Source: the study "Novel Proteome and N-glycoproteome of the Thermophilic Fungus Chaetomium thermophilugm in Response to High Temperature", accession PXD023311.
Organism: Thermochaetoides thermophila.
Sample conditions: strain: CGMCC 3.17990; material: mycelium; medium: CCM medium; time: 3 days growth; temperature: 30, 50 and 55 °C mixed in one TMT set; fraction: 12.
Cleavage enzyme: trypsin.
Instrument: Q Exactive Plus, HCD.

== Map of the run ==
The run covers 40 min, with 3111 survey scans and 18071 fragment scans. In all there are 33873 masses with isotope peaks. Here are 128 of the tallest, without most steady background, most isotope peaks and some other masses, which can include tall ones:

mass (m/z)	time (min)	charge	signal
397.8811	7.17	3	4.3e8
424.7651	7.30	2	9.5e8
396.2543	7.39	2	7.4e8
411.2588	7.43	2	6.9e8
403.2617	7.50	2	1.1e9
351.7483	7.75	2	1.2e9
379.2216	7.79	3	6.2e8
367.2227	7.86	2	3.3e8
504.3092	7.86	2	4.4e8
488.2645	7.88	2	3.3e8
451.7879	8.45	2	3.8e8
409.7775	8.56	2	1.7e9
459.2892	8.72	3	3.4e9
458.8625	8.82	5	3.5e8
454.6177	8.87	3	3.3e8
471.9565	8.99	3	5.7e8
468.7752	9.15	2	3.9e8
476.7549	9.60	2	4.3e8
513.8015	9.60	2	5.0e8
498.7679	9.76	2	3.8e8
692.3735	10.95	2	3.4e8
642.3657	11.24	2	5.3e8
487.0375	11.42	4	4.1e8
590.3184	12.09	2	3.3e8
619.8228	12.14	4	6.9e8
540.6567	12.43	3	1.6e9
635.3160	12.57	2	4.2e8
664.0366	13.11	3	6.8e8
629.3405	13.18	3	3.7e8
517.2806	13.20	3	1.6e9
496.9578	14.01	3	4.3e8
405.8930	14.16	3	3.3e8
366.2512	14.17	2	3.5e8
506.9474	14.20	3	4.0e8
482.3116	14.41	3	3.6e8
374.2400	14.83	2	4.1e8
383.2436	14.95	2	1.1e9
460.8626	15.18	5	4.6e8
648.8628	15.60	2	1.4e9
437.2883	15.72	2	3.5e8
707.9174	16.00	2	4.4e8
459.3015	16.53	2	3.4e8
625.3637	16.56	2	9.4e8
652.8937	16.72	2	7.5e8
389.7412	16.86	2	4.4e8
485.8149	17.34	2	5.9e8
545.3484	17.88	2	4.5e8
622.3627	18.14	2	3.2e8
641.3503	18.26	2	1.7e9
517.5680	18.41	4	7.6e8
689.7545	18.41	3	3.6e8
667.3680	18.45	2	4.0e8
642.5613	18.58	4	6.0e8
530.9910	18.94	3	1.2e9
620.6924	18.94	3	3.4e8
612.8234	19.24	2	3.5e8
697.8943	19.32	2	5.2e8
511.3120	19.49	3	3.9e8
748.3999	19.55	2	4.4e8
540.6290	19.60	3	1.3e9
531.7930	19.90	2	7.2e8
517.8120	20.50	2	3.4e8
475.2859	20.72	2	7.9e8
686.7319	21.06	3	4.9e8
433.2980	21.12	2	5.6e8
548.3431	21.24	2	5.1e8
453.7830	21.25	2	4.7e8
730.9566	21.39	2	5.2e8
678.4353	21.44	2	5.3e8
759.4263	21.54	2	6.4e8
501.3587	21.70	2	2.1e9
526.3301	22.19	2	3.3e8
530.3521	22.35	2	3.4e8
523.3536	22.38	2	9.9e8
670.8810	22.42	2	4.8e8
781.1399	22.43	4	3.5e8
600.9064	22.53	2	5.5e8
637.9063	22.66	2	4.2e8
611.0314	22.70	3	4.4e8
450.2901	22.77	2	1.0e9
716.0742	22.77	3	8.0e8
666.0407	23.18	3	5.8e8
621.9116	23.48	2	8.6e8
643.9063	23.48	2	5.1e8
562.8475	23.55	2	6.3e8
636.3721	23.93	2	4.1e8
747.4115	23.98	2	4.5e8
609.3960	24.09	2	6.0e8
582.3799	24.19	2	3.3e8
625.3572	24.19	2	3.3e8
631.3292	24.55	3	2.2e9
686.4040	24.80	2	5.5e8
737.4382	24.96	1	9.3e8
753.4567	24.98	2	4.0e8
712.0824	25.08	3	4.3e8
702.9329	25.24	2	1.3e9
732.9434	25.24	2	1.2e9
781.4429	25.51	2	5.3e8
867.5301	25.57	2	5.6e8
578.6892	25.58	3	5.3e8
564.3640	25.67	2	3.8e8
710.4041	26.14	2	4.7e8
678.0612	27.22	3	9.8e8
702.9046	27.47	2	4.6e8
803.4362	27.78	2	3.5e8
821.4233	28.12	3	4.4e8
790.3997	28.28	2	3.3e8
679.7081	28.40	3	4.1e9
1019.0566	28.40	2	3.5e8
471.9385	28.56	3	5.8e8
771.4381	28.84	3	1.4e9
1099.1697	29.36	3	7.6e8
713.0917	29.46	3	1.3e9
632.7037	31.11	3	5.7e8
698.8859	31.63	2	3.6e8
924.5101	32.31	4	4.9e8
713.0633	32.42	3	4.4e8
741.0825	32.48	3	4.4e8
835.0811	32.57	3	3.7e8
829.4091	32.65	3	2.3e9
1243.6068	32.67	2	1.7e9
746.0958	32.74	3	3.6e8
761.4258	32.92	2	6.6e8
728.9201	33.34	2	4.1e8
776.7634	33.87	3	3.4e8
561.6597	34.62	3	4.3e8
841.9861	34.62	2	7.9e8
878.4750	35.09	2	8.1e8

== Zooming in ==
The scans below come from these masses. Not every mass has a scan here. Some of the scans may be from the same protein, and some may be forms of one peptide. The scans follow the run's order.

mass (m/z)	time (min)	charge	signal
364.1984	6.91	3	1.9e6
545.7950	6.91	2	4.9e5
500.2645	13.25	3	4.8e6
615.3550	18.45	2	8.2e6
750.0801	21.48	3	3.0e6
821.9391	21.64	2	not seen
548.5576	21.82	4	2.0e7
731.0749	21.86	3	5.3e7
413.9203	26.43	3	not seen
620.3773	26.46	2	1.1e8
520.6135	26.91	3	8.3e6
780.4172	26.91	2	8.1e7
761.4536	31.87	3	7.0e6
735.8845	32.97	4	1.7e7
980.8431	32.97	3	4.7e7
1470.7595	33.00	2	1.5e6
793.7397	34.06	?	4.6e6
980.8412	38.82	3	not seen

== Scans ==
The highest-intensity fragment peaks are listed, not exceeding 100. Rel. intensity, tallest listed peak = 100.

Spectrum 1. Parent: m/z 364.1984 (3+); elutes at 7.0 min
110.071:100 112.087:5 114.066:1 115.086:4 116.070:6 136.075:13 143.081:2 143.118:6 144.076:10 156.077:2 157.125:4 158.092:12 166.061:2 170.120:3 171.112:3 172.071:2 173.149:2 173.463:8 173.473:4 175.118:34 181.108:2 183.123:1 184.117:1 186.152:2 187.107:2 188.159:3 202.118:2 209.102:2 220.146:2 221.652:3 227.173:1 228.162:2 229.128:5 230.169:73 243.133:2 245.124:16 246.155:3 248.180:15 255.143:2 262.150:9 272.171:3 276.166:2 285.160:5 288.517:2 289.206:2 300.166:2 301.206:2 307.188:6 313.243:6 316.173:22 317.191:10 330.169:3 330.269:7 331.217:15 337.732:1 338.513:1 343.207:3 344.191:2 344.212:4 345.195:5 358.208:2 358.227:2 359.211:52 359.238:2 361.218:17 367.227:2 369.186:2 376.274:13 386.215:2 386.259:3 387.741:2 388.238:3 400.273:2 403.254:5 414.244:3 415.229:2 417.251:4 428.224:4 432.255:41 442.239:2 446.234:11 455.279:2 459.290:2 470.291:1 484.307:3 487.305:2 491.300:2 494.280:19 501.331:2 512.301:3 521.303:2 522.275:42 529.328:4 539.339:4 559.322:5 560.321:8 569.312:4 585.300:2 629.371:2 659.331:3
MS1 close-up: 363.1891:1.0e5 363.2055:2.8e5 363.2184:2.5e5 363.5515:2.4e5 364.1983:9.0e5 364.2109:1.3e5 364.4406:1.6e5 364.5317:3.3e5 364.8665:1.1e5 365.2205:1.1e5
Interpreted peaks:
m/z 175.118: y1 +R
m/z 262.150: y2 +S
m/z 361.218: y3 +V
m/z 432.255: y4 +A
m/z 569.312: y5 +H
m/z 285.160: y5++
m/z 359.211: b1 +(+229.16)-E
m/z 522.275: b2 +Y
m/z 659.331: b3 +H
m/z 330.169: b3++
m/z 158.092: y1-NH3
m/z 245.124: y2-NH3
m/z 343.207: y3-H2O
m/z 344.191: y3-NH3
m/z 414.244: y4-H2O
m/z 331.217: a1
m/z 494.280: a2
m/z 143.118: internal AV-CO
m/z 171.112: internal AV
m/z 181.108: internal HA-CO
m/z 187.107: internal VS
m/z 209.102: internal HA
m/z 110.071: H immonium
m/z 112.087: R-NH3 immonium
m/z 136.075: Y immonium
m/z 230.169: whole tag
Proposed sequence: (+229.16)-EYHAVSR
Reliability: 99%
From: COP9 signalosome complex subunit 2 (CTHT_0001200, G0RZ03, Chaetomium thermophilum)

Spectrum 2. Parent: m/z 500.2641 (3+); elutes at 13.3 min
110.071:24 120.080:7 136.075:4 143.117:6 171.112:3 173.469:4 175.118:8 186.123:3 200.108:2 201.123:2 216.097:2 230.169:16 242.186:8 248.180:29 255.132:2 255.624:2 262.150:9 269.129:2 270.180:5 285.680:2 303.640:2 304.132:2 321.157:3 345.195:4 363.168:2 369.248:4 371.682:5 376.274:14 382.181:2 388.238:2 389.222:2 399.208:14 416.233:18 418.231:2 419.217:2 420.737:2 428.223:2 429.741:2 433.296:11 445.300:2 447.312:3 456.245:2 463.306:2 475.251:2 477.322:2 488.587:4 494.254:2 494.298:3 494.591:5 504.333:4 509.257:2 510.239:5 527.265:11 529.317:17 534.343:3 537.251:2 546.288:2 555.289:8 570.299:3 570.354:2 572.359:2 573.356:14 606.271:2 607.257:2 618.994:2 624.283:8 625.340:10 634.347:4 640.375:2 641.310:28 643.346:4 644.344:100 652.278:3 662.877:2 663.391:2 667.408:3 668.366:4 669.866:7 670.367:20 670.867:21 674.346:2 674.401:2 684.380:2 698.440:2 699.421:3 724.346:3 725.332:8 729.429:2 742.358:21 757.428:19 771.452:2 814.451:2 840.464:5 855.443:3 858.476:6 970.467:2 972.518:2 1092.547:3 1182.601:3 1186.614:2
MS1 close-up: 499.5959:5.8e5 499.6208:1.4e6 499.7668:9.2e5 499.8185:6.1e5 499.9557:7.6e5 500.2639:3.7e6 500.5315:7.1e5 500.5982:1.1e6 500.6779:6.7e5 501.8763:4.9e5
Interpreted peaks: nothing assigned
Proposed sequence: no confident match

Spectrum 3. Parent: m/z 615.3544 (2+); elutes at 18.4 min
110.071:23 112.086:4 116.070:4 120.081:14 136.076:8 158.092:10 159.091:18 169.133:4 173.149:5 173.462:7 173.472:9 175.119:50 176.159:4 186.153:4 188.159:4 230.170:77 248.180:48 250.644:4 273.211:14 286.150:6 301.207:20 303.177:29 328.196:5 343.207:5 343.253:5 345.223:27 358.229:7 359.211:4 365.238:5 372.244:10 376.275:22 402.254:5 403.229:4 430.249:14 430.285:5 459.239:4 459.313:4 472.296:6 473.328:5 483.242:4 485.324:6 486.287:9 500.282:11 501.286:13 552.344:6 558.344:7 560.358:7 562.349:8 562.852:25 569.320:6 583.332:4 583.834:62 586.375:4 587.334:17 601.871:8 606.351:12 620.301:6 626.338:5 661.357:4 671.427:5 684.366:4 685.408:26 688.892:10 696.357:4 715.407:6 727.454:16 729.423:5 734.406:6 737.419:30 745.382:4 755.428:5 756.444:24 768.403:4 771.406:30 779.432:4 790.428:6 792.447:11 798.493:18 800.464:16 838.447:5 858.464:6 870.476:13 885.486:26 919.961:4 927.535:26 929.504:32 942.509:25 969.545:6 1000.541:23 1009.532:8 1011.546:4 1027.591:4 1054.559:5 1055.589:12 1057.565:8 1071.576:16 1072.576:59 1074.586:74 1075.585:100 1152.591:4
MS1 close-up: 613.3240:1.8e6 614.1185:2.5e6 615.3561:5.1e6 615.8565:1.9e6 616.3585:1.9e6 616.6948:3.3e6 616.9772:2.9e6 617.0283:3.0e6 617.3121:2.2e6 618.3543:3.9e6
Interpreted peaks:
m/z 175.119: y1 +R
m/z 345.223: y3 +GL
m/z 729.423: y7
m/z 800.464: y8 +A
m/z 929.504: y9 +E
m/z 301.207: b1 +(+229.16)-A
m/z 430.249: b2 +E
m/z 501.286: b3 +A
m/z 685.408: b5 +LA
m/z 756.444: b6 +A
m/z 885.486: b7 +E
m/z 942.509: b8 +G
m/z 1055.589: b9 +L
m/z 158.092: y1-NH3
m/z 328.196: y3-NH3
m/z 273.211: a1
m/z 402.254: a2
m/z 1027.591: a9
m/z 606.351: prec-H2O++
m/z 112.086: R-NH3 immonium
m/z 230.170: whole tag
Proposed sequence: (+229.16)-AEALAAEGLR
Reliability: 98%
From: P-type Na(+) transporter (CTHT_0020970, G0S3G6, Chaetomium thermophilum)

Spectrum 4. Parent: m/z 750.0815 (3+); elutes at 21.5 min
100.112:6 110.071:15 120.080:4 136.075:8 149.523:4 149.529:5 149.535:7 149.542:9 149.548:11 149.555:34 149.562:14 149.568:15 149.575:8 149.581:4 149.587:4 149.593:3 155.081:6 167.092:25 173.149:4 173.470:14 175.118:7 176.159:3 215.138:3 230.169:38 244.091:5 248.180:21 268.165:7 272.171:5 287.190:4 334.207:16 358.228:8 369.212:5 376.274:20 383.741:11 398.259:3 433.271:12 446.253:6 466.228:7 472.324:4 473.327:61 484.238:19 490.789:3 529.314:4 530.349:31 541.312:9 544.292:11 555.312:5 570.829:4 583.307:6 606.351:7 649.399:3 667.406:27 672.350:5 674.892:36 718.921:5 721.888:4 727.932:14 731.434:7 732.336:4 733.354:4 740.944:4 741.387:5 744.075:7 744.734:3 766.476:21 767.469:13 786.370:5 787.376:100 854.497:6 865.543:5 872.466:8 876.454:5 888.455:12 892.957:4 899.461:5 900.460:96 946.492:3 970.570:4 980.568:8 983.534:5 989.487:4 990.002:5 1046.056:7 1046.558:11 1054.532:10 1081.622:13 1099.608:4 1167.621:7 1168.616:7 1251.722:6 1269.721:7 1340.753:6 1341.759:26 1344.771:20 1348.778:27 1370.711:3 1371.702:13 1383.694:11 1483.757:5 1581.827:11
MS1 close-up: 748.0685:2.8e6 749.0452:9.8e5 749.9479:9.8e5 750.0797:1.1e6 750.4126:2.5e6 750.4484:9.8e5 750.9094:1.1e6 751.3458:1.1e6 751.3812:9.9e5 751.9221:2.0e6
Interpreted peaks:
m/z 376.274: y1 +K(+229.16)
m/z 473.327: y2 +P
m/z 667.406: y3 +H(+57.02)
m/z 334.207: y3++
m/z 766.476: y4 +V
m/z 383.741: y4++
m/z 865.543: y5 +V
m/z 433.271: y5++
m/z 980.568: y6 +D
m/z 490.789: y6++
m/z 1081.622: y7 +T
m/z 541.312: y7++
m/z 1251.722: y9 +GL
m/z 1348.778: y10 +P
m/z 674.892: y10++
m/z 731.434: y11++ +I
m/z 358.228: b1 +(+229.16)-Q
m/z 544.292: b3 +GE
m/z 672.350: b4 +Q
m/z 787.376: b5 +D
m/z 900.460: b6 +I
m/z 1054.532: b8 +PG
m/z 1167.621: b9 +L
m/z 1383.694: b11 +TD
m/z 1581.827: b13 +VV
m/z 888.455: b14++ +H(+57.02)
m/z 649.399: y3-H2O
m/z 872.466: a6
m/z 744.075: prec-H2O+++
m/z 155.081: internal PG
m/z 215.138: internal LT
m/z 244.091: internal QD
m/z 268.165: internal IPG
m/z 369.212: internal PGLT
m/z 484.238: internal PGLTD
m/z 583.307: internal PGLTDV
m/z 110.071: H immonium
m/z 230.169: whole tag
m/z 1168.616: b9 M+1
Proposed sequence: (+229.16)-QGEQDIPGLTDVVH(+57.02)PK(+229.16)
Reliability: 90%
From: 40S ribosomal protein S6 (CTHT_0005340, G0RY43, Chaetomium thermophilum)

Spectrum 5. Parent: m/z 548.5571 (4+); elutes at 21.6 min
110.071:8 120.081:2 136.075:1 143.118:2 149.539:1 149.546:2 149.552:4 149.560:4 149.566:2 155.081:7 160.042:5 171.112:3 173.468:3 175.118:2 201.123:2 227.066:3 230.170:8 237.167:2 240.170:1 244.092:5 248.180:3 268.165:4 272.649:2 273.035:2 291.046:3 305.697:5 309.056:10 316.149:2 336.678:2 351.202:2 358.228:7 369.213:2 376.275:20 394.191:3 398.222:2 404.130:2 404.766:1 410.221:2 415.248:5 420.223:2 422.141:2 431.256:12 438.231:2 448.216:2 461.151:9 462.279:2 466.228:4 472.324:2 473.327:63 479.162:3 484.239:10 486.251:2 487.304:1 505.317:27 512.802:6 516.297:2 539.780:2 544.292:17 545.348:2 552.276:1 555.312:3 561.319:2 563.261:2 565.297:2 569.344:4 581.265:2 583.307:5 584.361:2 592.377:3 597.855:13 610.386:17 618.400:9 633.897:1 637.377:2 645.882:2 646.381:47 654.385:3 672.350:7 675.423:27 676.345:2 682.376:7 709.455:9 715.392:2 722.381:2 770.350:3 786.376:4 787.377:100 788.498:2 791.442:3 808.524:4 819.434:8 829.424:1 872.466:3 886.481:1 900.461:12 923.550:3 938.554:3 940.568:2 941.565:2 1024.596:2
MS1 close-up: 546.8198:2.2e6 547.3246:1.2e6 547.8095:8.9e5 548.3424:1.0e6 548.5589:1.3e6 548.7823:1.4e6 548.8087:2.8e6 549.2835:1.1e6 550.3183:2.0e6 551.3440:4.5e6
Against scan 4, the neutral mass is about 57.02 Da lighter. The peaks in common include scan 4's b1, b3, b4, b5, b6, y1 and y2. Shifted by that mass, divided by the ion's charge: scan 4's y3 to 610.386, y3++ to 305.697, y4 to 709.455, y5 to 808.524, y5++ to 404.766.
Interpreted peaks:
m/z 376.275: y1 +K(+229.16)
m/z 473.327: y2 +P
m/z 237.167: y2++
m/z 610.386: y3 +H
m/z 305.697: y3++
m/z 709.455: y4 +V
m/z 808.524: y5 +V
m/z 404.766: y5++
m/z 923.550: y6 +D
m/z 462.279: y6++
m/z 1024.596: y7 +T
m/z 512.802: y7++
m/z 569.344: y8++ +L
m/z 597.855: y9++ +G
m/z 646.381: y10++ +P
m/z 431.256: y10+++
m/z 358.228: b1 +(+229.16)-Q
m/z 415.248: b2 +G
m/z 544.292: b3 +E
m/z 672.350: b4 +Q
m/z 787.377: b5 +D
m/z 900.461: b6 +I
m/z 592.377: y3-H2O
m/z 637.377: y10-H2O++
m/z 398.222: b2-NH3
m/z 770.350: b5-NH3
m/z 516.297: a3
m/z 872.466: a6
m/z 143.118: internal GL-CO
m/z 155.081: internal PG
m/z 171.112: internal GL
m/z 244.092: internal QD
m/z 268.165: internal IPG
m/z 316.149: internal TDV
m/z 369.213: internal PGLT
m/z 484.239: internal PGLTD
m/z 583.307: internal PGLTDV
m/z 110.071: H immonium
m/z 230.170: whole tag
Proposed sequence: (+229.16)-QGEQDIPGLTDVVHPK(+229.16)
Reliability: 99%
From: 40S ribosomal protein S6 (CTHT_0005340, G0RY43, Chaetomium thermophilum)

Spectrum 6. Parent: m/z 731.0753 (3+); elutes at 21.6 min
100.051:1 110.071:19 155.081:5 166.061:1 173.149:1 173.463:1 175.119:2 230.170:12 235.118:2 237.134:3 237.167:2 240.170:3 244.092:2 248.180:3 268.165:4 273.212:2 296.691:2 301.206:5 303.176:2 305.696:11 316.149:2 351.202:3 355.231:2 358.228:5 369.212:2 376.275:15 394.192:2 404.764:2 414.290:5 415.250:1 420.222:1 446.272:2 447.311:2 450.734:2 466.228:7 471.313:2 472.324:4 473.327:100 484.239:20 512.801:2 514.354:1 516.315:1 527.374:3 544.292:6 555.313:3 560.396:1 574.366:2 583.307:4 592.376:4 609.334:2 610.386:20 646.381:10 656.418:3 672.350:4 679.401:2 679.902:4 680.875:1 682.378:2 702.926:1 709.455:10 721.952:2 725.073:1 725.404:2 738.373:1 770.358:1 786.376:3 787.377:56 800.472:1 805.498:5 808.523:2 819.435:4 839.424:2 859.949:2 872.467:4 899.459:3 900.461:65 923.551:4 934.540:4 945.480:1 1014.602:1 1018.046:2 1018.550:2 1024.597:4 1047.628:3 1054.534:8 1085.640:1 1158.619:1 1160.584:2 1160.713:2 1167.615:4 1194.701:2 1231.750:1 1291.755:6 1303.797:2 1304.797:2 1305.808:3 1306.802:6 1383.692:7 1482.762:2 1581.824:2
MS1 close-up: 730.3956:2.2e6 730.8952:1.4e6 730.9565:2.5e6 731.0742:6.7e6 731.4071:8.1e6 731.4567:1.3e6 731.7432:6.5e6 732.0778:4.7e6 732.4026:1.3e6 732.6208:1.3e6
Same neutral mass as scan 5, in a different charge state and at about the same time. The peaks in common include scan 5's y3++, y4, y5, y5++, y6, y7, y7++ and y10++.
Interpreted peaks:
m/z 376.275: y1 +K(+229.16)
m/z 473.327: y2 +P
m/z 237.167: y2++
m/z 610.386: y3 +H
m/z 305.696: y3++
m/z 709.455: y4 +V
m/z 355.231: y4++
m/z 808.523: y5 +V
m/z 404.764: y5++
m/z 923.551: y6 +D
m/z 1024.597: y7 +T
m/z 512.801: y7++
m/z 1194.701: y9 +GL
m/z 1291.755: y10 +P
m/z 646.381: y10++
m/z 702.926: y11++ +I
m/z 358.228: b1 +(+229.16)-Q
m/z 415.250: b2 +G
m/z 544.292: b3 +E
m/z 672.350: b4 +Q
m/z 787.377: b5 +D
m/z 900.461: b6 +I
m/z 1054.534: b8 +PG
m/z 1167.615: b9 +L
m/z 1383.692: b11 +TD
m/z 1482.762: b12 +V
m/z 1581.824: b13 +V
m/z 859.949: b14++ +H
m/z 592.376: y3-H2O
m/z 770.358: b5-NH3
m/z 872.467: a6
m/z 725.073: prec-H2O+++
m/z 725.404: prec-NH3+++
m/z 155.081: internal PG
m/z 235.118: internal HP
m/z 237.134: internal VH
m/z 244.092: internal QD
m/z 268.165: internal IPG
m/z 316.149: internal TDV
m/z 369.212: internal PGLT
m/z 484.239: internal PGLTD
m/z 583.307: internal PGLTDV
m/z 110.071: H immonium
m/z 230.170: whole tag
Proposed sequence: (+229.16)-QGEQDIPGLTDVVHPK(+229.16)
Reliability: 99%
From: 40S ribosomal protein S6 (CTHT_0005340, G0RY43, Chaetomium thermophilum)
Looks chimeric with: (+229.16)-ALIEGSTLAK(+229.16) [z=2] - b2 414.290, y2 447.311, b3 527.374, y3 560.396, b4 656.418, b6 800.472, y6 805.498, y7 934.540, b8 1014.602, y8 1047.628, b9 1085.640, y9 1160.713

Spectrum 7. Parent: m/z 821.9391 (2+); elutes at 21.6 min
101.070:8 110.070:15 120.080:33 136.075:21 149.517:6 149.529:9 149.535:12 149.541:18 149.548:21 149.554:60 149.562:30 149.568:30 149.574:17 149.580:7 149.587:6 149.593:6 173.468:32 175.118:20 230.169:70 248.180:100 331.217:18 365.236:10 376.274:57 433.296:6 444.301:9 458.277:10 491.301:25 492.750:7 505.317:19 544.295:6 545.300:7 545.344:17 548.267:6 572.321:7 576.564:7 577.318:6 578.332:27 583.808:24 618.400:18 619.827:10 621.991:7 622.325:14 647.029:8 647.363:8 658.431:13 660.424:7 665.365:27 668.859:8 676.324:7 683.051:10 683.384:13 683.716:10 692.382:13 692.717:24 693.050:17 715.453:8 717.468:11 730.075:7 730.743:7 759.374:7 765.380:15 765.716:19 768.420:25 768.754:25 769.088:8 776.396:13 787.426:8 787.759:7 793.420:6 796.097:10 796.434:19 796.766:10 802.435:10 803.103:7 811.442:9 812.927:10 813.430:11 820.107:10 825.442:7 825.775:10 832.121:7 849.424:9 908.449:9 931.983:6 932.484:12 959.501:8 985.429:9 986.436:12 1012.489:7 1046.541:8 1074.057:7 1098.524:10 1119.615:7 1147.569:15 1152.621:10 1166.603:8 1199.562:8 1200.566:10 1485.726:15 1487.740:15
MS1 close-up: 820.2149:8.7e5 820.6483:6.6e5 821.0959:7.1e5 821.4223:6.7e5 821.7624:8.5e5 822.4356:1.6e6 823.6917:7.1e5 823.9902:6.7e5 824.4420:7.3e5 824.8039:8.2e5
Interpreted peaks:
m/z 175.118: y1 +R
m/z 985.429: y9
m/z 1098.524: y10 +I
m/z 1199.562: y11 +T
m/z 331.217: b1 +(+229.16)-T
m/z 444.301: b2 +L
m/z 545.344: b3 +T
m/z 658.431: b4 +I
m/z 715.453: b5 +G
m/z 1119.615: b9
m/z 812.927: prec-H2O++
m/z 136.075: Y immonium
m/z 230.169: whole tag
m/z 813.430: prec-H2O++ M+1
m/z 1200.566: y11 M+1
Proposed sequence: (+229.16)-TLTIGPSYGYGQ(+0.98)R
Reliability: 60%
From: peptidylprolyl isomerase (CTHT_0048110, G0SAX2, Chaetomium thermophilum), if the peptide is right

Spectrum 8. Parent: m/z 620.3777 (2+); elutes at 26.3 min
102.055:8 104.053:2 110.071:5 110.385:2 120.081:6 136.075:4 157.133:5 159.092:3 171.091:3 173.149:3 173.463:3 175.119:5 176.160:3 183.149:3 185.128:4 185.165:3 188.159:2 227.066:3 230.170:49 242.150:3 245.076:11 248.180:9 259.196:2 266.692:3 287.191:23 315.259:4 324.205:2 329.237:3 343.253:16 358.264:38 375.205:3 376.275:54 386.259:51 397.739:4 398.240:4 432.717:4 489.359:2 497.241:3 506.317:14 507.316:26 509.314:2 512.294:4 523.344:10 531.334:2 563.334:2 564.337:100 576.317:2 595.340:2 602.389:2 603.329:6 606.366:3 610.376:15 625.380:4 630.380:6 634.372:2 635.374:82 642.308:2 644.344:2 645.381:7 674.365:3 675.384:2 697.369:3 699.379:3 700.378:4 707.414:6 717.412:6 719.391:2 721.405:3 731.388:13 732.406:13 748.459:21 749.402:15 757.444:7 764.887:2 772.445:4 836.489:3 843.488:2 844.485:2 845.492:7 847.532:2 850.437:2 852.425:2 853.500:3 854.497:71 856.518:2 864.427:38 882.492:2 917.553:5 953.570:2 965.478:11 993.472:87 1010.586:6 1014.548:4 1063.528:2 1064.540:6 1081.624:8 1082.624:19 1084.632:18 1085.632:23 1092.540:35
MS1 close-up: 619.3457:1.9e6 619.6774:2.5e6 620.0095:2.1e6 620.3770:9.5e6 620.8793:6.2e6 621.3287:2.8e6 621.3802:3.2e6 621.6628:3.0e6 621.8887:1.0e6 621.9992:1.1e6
Interpreted peaks:
m/z 376.275: y1 +K(+229.16)
m/z 523.344: y2 +F
m/z 610.376: y3 +S
m/z 757.444: y4 +F
m/z 854.497: y5 +P
m/z 953.570: y6 +V
m/z 287.191: b1 +(+229.16)-G
m/z 386.259: b2 +V
m/z 630.380: b4 +PF
m/z 717.412: b5 +S
m/z 506.317: y2-NH3
m/z 836.489: y5-H2O
m/z 259.196: a1
m/z 358.264: a2
m/z 602.389: a4
m/z 120.081: F immonium
m/z 230.170: whole tag
Proposed sequence: (+229.16)-GVPFSFK(+229.16)
Reliability: 99%
From: peptidylprolyl isomerase (CTHT_0048110, G0SAX2, Chaetomium thermophilum)

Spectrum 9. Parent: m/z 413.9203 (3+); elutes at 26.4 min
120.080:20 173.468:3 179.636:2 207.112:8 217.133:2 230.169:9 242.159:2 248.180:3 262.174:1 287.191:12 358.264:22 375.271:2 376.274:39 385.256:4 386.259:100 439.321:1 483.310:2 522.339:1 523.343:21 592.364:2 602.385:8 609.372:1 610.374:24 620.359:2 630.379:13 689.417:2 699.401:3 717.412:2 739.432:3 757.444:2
Same neutral mass as scan 8, at another charge and at about the same time. Shared peaks include that scan's b1, b2, b4, b5, y1, y2, y3 and y4.
Interpreted peaks:
m/z 376.274: y1 +K(+229.16)
m/z 523.343: y2 +F
m/z 262.174: y2++
m/z 610.374: y3 +S
m/z 757.444: y4 +F
m/z 287.191: b1 +(+229.16)-G
m/z 386.259: b2 +V
m/z 483.310: b3 +P
m/z 630.379: b4 +F
m/z 717.412: b5 +S
m/z 592.364: y3-H2O
m/z 739.432: y4-H2O
m/z 699.401: b5-H2O
m/z 358.264: a2
m/z 602.385: a4
m/z 689.417: a5
m/z 120.080: F immonium
m/z 230.169: whole tag
Proposed sequence: (+229.16)-GVPFSFK(+229.16)
Reliability: 99%
From: peptidylprolyl isomerase (CTHT_0048110, G0SAX2, Chaetomium thermophilum)

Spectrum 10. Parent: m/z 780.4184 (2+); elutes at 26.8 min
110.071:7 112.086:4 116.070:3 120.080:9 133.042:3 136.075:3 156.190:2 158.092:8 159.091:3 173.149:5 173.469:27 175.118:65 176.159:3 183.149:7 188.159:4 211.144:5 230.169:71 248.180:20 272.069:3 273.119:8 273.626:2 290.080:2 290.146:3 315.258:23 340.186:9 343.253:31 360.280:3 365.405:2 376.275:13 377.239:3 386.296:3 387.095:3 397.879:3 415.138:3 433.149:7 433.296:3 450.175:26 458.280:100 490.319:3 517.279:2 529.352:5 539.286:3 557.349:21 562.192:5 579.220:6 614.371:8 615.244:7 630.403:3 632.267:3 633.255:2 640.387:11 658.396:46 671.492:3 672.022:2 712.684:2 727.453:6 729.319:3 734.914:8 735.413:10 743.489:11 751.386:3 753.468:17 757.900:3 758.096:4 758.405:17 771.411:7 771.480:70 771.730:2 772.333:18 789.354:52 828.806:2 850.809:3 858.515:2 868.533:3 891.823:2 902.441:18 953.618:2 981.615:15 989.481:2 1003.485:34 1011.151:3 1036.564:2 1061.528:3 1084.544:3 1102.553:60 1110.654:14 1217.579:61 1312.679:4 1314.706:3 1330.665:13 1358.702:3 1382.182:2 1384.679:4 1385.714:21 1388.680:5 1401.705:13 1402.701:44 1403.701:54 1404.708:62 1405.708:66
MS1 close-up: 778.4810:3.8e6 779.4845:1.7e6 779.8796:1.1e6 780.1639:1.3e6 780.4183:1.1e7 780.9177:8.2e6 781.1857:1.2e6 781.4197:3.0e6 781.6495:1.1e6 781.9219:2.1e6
Interpreted peaks:
m/z 175.118: y1 +R
m/z 290.146: y2 +D
m/z 450.175: y3 +C(+57.02)
m/z 579.220: y4 +E
m/z 789.354: y6 +PI
m/z 902.441: y7 +L
m/z 1003.485: y8 +T
m/z 1102.553: y9 +V
m/z 1217.579: y10 +D
m/z 343.253: b1 +(+229.16)-I
m/z 458.280: b2 +D
m/z 557.349: b3 +V
m/z 658.396: b4 +T
m/z 771.480: b5 +L
m/z 868.533: b6 +P
m/z 981.615: b7 +I
m/z 1110.654: b8 +E
m/z 1385.714: b10 +C(+57.02)D
m/z 158.092: y1-NH3
m/z 273.119: y2-NH3
m/z 433.149: y3-NH3
m/z 562.192: y4-NH3
m/z 772.333: y6-NH3
m/z 1084.544: y9-H2O
m/z 640.387: b4-H2O
m/z 753.468: b5-H2O
m/z 315.258: a1
m/z 529.352: a3
m/z 630.403: a4
m/z 743.489: a5
m/z 953.618: a7
m/z 771.411: prec-H2O++
m/z 183.149: internal LP-CO
m/z 211.144: internal LP
m/z 272.069: internal EC(+57.02)-H2O
m/z 290.080: internal EC(+57.02)
m/z 340.186: internal PIE
m/z 615.244: internal PIEC(+57.02)D
m/z 112.086: R-NH3 immonium
m/z 133.042: C(cam) immonium
m/z 230.169: whole tag
Proposed sequence: (+229.16)-IDVTLPIEC(+57.02)DR
Reliability: 99%
From: peptidylprolyl isomerase (CTHT_0048110, G0SAX2, Chaetomium thermophilum)

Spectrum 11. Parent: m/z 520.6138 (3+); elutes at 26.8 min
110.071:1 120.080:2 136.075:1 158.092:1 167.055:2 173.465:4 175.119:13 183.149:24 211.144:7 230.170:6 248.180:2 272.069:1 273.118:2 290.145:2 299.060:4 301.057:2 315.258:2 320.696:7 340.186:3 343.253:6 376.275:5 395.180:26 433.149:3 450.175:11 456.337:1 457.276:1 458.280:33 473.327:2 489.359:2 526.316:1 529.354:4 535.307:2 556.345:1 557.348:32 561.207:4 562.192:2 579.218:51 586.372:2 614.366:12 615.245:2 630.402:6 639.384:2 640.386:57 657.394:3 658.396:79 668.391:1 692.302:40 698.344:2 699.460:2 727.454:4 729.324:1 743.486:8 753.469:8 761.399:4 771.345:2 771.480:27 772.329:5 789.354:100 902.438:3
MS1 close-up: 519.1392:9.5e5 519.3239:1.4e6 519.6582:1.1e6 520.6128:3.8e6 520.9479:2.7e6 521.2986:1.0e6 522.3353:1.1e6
The same neutral mass as scan 10, in a different charge state and at about the same time. The peaks in common include that scan's b4, b5, y1, y2, y3, y4, y6 and y7.
Interpreted peaks:
m/z 175.119: y1 +R
m/z 290.145: y2 +D
m/z 450.175: y3 +C(+57.02)
m/z 579.218: y4 +E
m/z 692.302: y5 +I
m/z 789.354: y6 +P
m/z 395.180: y6++
m/z 902.438: y7 +L
m/z 343.253: b1 +(+229.16)-I
m/z 458.280: b2 +D
m/z 557.348: b3 +V
m/z 658.396: b4 +T
m/z 771.480: b5 +L
m/z 158.092: y1-NH3
m/z 273.118: y2-NH3
m/z 433.149: y3-NH3
m/z 561.207: y4-H2O
m/z 562.192: y4-NH3
m/z 771.345: y6-H2O
m/z 772.329: y6-NH3
m/z 640.386: b4-H2O
m/z 753.469: b5-H2O
m/z 315.258: a1
m/z 529.354: a3
m/z 630.402: a4
m/z 743.486: a5
m/z 183.149: internal LP-CO
m/z 211.144: internal LP
m/z 340.186: internal PIE
m/z 615.245: internal PIEC(+57.02)D
m/z 230.170: whole tag
Proposed sequence: (+229.16)-IDVTLPIEC(+57.02)DR
Reliability: 99%
From: peptidylprolyl isomerase (CTHT_0048110, G0SAX2, Chaetomium thermophilum)

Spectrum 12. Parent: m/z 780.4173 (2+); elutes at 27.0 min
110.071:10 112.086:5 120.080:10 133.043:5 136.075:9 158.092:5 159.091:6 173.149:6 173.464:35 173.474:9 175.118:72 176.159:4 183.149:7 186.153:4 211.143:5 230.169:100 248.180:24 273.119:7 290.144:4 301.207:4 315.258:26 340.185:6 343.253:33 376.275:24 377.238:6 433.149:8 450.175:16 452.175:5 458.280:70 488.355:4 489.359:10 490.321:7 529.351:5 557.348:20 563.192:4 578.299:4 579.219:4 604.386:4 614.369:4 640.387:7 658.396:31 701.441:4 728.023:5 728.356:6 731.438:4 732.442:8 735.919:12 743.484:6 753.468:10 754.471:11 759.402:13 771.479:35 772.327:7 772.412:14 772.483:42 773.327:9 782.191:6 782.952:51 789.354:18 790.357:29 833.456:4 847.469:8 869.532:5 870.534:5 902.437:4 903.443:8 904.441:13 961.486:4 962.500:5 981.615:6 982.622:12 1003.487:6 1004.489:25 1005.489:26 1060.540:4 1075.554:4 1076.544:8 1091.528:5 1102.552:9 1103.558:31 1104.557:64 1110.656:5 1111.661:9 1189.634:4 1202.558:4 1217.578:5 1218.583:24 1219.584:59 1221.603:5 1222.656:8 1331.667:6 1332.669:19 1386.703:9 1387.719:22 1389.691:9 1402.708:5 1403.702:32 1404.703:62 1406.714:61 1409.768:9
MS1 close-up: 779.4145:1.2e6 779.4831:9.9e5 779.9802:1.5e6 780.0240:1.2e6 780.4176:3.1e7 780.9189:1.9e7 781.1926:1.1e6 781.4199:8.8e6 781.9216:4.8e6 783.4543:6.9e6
The same neutral mass as scan 11, at another charge and at about the same time. The peaks in common include scan 11's b4, b5, y1, y2, y3, y4, y6 and y7.
Interpreted peaks:
m/z 175.118: y1 +R
m/z 290.144: y2 +D
m/z 450.175: y3 +C(+57.02)
m/z 579.219: y4 +E
m/z 789.354: y6 +PI
m/z 902.437: y7 +L
m/z 1003.487: y8 +T
m/z 1102.552: y9 +V
m/z 1217.578: y10 +D
m/z 343.253: b1 +(+229.16)-I
m/z 458.280: b2 +D
m/z 557.348: b3 +V
m/z 658.396: b4 +T
m/z 771.479: b5 +L
m/z 981.615: b7 +PI
m/z 1110.656: b8 +E
m/z 158.092: y1-NH3
m/z 273.119: y2-NH3
m/z 433.149: y3-NH3
m/z 772.327: y6-NH3
m/z 640.387: b4-H2O
m/z 753.468: b5-H2O
m/z 315.258: a1
m/z 529.351: a3
m/z 743.484: a5
m/z 340.185: internal PIE
m/z 112.086: R-NH3 immonium
m/z 133.043: C(cam) immonium
m/z 230.169: whole tag
Proposed sequence: (+229.16)-IDVTLPIEC(+57.02)DR
Reliability: 99%
From: peptidylprolyl isomerase (CTHT_0048110, G0SAX2, Chaetomium thermophilum)

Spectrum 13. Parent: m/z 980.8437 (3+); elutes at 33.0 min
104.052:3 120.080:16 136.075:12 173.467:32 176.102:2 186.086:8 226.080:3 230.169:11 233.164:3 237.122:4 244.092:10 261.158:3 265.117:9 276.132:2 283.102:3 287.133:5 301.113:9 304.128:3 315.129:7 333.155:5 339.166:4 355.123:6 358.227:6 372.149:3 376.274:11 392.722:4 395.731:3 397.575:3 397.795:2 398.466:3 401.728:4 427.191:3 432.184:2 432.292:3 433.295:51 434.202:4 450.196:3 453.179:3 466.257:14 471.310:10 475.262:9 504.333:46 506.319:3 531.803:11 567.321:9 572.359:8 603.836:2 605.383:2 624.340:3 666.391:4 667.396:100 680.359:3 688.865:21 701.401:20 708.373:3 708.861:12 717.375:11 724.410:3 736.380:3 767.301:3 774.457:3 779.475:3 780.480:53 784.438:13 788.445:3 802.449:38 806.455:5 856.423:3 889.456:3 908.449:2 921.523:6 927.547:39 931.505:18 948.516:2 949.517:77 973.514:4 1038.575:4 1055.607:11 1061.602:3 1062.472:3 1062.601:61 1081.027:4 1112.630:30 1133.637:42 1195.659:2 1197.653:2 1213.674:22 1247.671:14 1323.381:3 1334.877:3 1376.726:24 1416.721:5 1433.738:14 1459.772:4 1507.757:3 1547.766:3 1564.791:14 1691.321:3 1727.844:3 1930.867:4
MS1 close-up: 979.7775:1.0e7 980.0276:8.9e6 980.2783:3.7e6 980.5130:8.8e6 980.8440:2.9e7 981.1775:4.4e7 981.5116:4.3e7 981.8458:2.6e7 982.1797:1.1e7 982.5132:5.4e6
Interpreted peaks:
m/z 376.274: y1 +K(+229.16)
m/z 433.295: y2 +G
m/z 504.333: y3 +A
m/z 667.396: y4 +Y
m/z 780.480: y5 +I
m/z 927.547: y6 +F
m/z 1055.607: y7 +Q
m/z 1112.630: y8 +G
m/z 1213.674: y9 +T
m/z 358.227: b1 +(+229.16)-Q
m/z 471.310: b2 +I
m/z 572.359: b3 +T
m/z 701.401: b4 +E
m/z 802.449: b5 +T
m/z 949.517: b6 +F
m/z 1062.601: b7 +I
m/z 1133.637: b8 +A
m/z 1247.671: b9 +N
m/z 1376.726: b10 +E
m/z 1433.738: b11 +G
m/z 1564.791: b12 +M
m/z 1727.844: b13 +Y
m/z 1038.575: y7-NH3
m/z 1195.659: y9-H2O
m/z 680.359: y10-NH3++
m/z 784.438: b5-H2O
m/z 931.505: b6-H2O
m/z 1416.721: b11-NH3
m/z 1547.766: b12-NH3
m/z 774.457: a5
m/z 921.523: a6
m/z 186.086: internal AN
m/z 226.080: internal NE-H2O
m/z 233.164: internal FI-CO
m/z 237.122: internal YT-CO
m/z 244.092: internal NE
m/z 261.158: internal FI
m/z 265.117: internal YT
m/z 276.132: internal QF
m/z 283.102: internal NEG-H2O
m/z 287.133: internal TGQ
m/z 301.113: internal NEG
m/z 315.129: internal ANE
m/z 333.155: internal GQF
m/z 372.149: internal ANEG
m/z 434.202: internal TGQF
m/z 450.196: internal YTGQ
m/z 453.179: internal GMYT
m/z 104.052: M immonium
m/z 120.080: F immonium
m/z 136.075: Y immonium
m/z 230.169: whole tag
Proposed sequence: (+229.16)-QITETFIANEGMYTGQFIYAGK(+229.16)
Reliability: 99%
From: 60S ribosomal protein L2-like protein (CTHT_0023090, G0S4P8, Chaetomium thermophilum)

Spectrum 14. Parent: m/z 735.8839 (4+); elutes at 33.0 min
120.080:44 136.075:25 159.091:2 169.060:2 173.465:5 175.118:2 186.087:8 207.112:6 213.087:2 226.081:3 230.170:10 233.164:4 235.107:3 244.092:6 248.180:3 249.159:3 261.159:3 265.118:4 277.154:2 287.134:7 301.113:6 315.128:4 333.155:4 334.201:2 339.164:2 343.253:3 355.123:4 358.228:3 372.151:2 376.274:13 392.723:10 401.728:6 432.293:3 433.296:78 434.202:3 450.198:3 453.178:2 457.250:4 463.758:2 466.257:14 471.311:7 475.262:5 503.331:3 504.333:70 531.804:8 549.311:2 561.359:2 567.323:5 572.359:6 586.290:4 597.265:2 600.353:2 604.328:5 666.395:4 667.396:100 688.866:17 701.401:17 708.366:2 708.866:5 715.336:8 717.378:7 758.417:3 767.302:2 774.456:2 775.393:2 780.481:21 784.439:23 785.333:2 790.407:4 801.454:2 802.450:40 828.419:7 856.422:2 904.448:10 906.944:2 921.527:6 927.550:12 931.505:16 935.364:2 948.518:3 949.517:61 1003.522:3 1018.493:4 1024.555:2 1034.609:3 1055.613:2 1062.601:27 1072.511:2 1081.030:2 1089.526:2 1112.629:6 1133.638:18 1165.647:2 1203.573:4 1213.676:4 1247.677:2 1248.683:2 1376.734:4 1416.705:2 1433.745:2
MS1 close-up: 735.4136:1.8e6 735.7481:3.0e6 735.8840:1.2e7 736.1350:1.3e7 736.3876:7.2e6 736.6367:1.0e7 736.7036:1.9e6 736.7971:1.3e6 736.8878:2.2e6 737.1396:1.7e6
Same neutral mass as scan 13, at another charge and at about the same time. Shared peaks include scan 13's y2, y3, y4, y5, y6, y7, y8 and y9.
Interpreted peaks:
m/z 376.274: y1 +K(+229.16)
m/z 433.296: y2 +G
m/z 504.333: y3 +A
m/z 667.396: y4 +Y
m/z 334.201: y4++
m/z 780.481: y5 +I
m/z 927.550: y6 +F
m/z 1055.613: y7 +Q
m/z 1112.629: y8 +G
m/z 1213.676: y9 +T
m/z 904.448: y14++
m/z 358.228: b1 +(+229.16)-Q
m/z 471.311: b2 +I
m/z 572.359: b3 +T
m/z 701.401: b4 +E
m/z 802.450: b5 +T
m/z 949.517: b6 +F
m/z 1062.601: b7 +I
m/z 1133.638: b8 +A
m/z 1247.677: b9 +N
m/z 1376.734: b10 +E
m/z 1433.745: b11 +G
m/z 784.439: b5-H2O
m/z 931.505: b6-H2O
m/z 1416.705: b11-NH3
m/z 774.456: a5
m/z 921.527: a6
m/z 1034.609: a7
m/z 186.087: internal AN
m/z 207.112: internal YA-CO
m/z 226.081: internal NE-H2O
m/z 233.164: internal FI-CO
m/z 235.107: internal YA
m/z 244.092: internal NE
m/z 249.159: internal IY-CO
m/z 261.159: internal FI
m/z 265.118: internal YT
m/z 277.154: internal IY
m/z 287.134: internal TGQ
m/z 301.113: internal NEG
m/z 315.128: internal ANE
m/z 333.155: internal GQF
m/z 372.151: internal ANEG
m/z 434.202: internal TGQF
m/z 450.198: internal YTGQ
m/z 453.178: internal GMYT
m/z 120.080: F immonium
m/z 136.075: Y immonium
m/z 230.170: whole tag
m/z 1248.683: b9 M+1
Proposed sequence: (+229.16)-QITETFIANEGMYTGQFIYAGK(+229.16)
Reliability: 99%
From: 60S ribosomal protein L2-like protein (CTHT_0023090, G0S4P8, Chaetomium thermophilum)

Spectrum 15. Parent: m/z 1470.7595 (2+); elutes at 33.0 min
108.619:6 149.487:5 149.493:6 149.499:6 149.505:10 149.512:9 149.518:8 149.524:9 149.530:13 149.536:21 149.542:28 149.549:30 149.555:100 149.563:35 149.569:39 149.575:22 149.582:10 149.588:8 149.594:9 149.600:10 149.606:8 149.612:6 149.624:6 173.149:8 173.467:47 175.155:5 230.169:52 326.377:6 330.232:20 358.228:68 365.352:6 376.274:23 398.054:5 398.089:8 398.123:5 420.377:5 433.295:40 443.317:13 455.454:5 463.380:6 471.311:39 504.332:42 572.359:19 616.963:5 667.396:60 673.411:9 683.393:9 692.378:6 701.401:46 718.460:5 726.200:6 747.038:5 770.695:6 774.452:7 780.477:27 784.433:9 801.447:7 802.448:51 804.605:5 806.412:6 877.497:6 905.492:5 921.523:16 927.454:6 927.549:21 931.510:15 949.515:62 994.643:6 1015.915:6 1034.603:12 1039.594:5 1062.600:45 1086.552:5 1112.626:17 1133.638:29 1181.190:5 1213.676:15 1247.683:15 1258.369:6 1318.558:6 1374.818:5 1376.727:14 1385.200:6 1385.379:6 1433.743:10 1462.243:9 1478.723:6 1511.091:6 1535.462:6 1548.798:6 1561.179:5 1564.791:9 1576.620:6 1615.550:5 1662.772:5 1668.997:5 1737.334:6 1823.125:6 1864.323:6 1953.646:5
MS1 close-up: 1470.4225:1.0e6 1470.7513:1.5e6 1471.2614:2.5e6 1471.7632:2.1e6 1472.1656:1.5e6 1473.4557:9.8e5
The same neutral mass as scan 14, at another charge and at about the same time. The peaks in common include scan 14's y1, y2, y3, y4, y5, y6, y8 and y9.
Interpreted peaks:
m/z 376.274: y1 +K(+229.16)
m/z 433.295: y2 +G
m/z 504.332: y3 +A
m/z 667.396: y4 +Y
m/z 780.477: y5 +I
m/z 927.549: y6 +F
m/z 1112.626: y8 +GQ
m/z 1213.676: y9 +T
m/z 358.228: b1 +(+229.16)-Q
m/z 471.311: b2 +I
m/z 572.359: b3 +T
m/z 701.401: b4 +E
m/z 802.448: b5 +T
m/z 949.515: b6 +F
m/z 1062.600: b7 +I
m/z 1133.638: b8 +A
m/z 1247.683: b9 +N
m/z 1376.727: b10 +E
m/z 1433.743: b11 +G
m/z 1564.791: b12 +M
m/z 683.393: b4-H2O
m/z 784.433: b5-H2O
m/z 931.510: b6-H2O
m/z 330.232: a1
m/z 443.317: a2
m/z 673.411: a4
m/z 774.452: a5
m/z 921.523: a6
m/z 1034.603: a7
m/z 1462.243: prec-NH3++
m/z 230.169: whole tag
Proposed sequence: (+229.16)-QITETFIANEGMYTGQFIYAGK(+229.16)
Reliability: 99%
From: 60S ribosomal protein L2-like protein (CTHT_0023090, G0S4P8, Chaetomium thermophilum)

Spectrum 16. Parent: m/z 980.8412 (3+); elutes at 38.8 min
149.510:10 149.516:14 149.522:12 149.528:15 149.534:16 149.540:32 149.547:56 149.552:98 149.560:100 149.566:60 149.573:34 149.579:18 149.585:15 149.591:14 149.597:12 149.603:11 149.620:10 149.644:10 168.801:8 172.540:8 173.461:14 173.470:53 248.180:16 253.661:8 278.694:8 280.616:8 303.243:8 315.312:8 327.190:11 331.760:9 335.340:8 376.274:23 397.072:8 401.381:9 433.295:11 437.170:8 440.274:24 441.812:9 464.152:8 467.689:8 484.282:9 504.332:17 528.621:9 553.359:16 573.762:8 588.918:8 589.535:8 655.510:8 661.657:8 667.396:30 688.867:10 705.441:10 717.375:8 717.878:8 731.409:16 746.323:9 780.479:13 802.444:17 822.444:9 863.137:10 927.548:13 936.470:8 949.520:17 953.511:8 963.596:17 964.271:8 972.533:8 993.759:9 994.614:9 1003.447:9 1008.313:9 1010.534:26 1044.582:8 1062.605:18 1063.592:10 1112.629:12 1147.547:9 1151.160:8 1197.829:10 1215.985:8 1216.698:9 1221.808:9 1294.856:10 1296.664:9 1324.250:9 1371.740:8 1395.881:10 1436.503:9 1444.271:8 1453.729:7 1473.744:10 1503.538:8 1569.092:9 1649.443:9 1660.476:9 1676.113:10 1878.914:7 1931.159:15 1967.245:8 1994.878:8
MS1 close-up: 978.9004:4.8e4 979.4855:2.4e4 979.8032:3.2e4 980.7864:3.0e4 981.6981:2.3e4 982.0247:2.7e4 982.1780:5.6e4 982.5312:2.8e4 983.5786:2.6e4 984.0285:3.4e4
Same neutral mass as scan 15, at another charge, but 6 min later. Shared peaks include that scan's b7, y1, y2, y3, y4, y5, y6 and y8.
Interpreted peaks:
m/z 376.274: y1 +K(+229.16)
m/z 433.295: y2 +G
m/z 504.332: y3 +A
m/z 667.396: y4 +Y
m/z 780.479: y5 +I
m/z 927.548: y6 +F
m/z 1112.629: y8 +GQ
m/z 688.867: y10++ +YT
m/z 1878.914: y15
m/z 802.444: b5
m/z 949.520: b6 +F
m/z 1062.605: b7 +I
m/z 1044.582: b7-H2O
Proposed sequence: (+229.16)-QITETFIANEGMYTGQFIYAGK(+229.16)
Reliability: 90%
From: 60S ribosomal protein L2-like protein (CTHT_0023090, G0S4P8, Chaetomium thermophilum)

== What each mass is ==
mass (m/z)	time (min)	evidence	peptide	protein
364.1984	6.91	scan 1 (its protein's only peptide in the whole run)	(+229.16)-EYHAVSR	COP9 signalosome complex subunit 2 (G0RZ03) (rests on one peptide)
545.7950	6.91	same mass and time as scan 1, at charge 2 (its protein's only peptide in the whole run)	(+229.16)-EYHAVSR	COP9 signalosome complex subunit 2 (G0RZ03) (rests on one peptide)
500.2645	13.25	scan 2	unlabelled	-
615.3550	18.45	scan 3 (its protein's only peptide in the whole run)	(+229.16)-AEALAAEGLR	P-type Na(+) transporter (G0S3G6) (rests on one peptide)
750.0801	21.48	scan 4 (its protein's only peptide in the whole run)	(+229.16)-QGEQDIPGLTDVVH(+57.02)PK(+229.16)	40S ribosomal protein S6 (G0RY43) (rests on one peptide)
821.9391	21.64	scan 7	(+229.16)-TLTIGPSYGYGQ(+0.98)R (uncertain)	peptidylprolyl isomerase (G0SAX2), if the peptide is right
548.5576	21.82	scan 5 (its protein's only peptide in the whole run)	(+229.16)-QGEQDIPGLTDVVHPK(+229.16)	40S ribosomal protein S6 (G0RY43) (rests on one peptide)
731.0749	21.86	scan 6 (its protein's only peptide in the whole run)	(+229.16)-QGEQDIPGLTDVVHPK(+229.16)	40S ribosomal protein S6 (G0RY43) (rests on one peptide)
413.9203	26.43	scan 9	(+229.16)-GVPFSFK(+229.16)	peptidylprolyl isomerase (G0SAX2)
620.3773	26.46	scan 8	(+229.16)-GVPFSFK(+229.16)	peptidylprolyl isomerase (G0SAX2)
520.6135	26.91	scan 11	(+229.16)-IDVTLPIEC(+57.02)DR	peptidylprolyl isomerase (G0SAX2)
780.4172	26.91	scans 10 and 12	(+229.16)-IDVTLPIEC(+57.02)DR	peptidylprolyl isomerase (G0SAX2)
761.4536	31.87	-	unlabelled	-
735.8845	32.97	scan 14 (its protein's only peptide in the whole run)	(+229.16)-QITETFIANEGMYTGQFIYAGK(+229.16)	60S ribosomal protein L2-like protein (G0S4P8) (rests on one peptide)
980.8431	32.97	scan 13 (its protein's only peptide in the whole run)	(+229.16)-QITETFIANEGMYTGQFIYAGK(+229.16)	60S ribosomal protein L2-like protein (G0S4P8) (rests on one peptide)
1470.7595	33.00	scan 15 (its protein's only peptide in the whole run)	(+229.16)-QITETFIANEGMYTGQFIYAGK(+229.16)	60S ribosomal protein L2-like protein (G0S4P8) (rests on one peptide)
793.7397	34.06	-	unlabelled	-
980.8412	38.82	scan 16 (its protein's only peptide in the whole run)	(+229.16)-QITETFIANEGMYTGQFIYAGK(+229.16)	60S ribosomal protein L2-like protein (G0S4P8) (rests on one peptide)

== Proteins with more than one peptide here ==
- Scans 8, 9, 10, 11 and 12: 2 peptides of peptidylprolyl isomerase (CTHT_0048110, G0SAX2, Chaetomium thermophilum). These scans cover residues 26-36 and 66-72 of its 144 residues. Scan 7 may belong here too.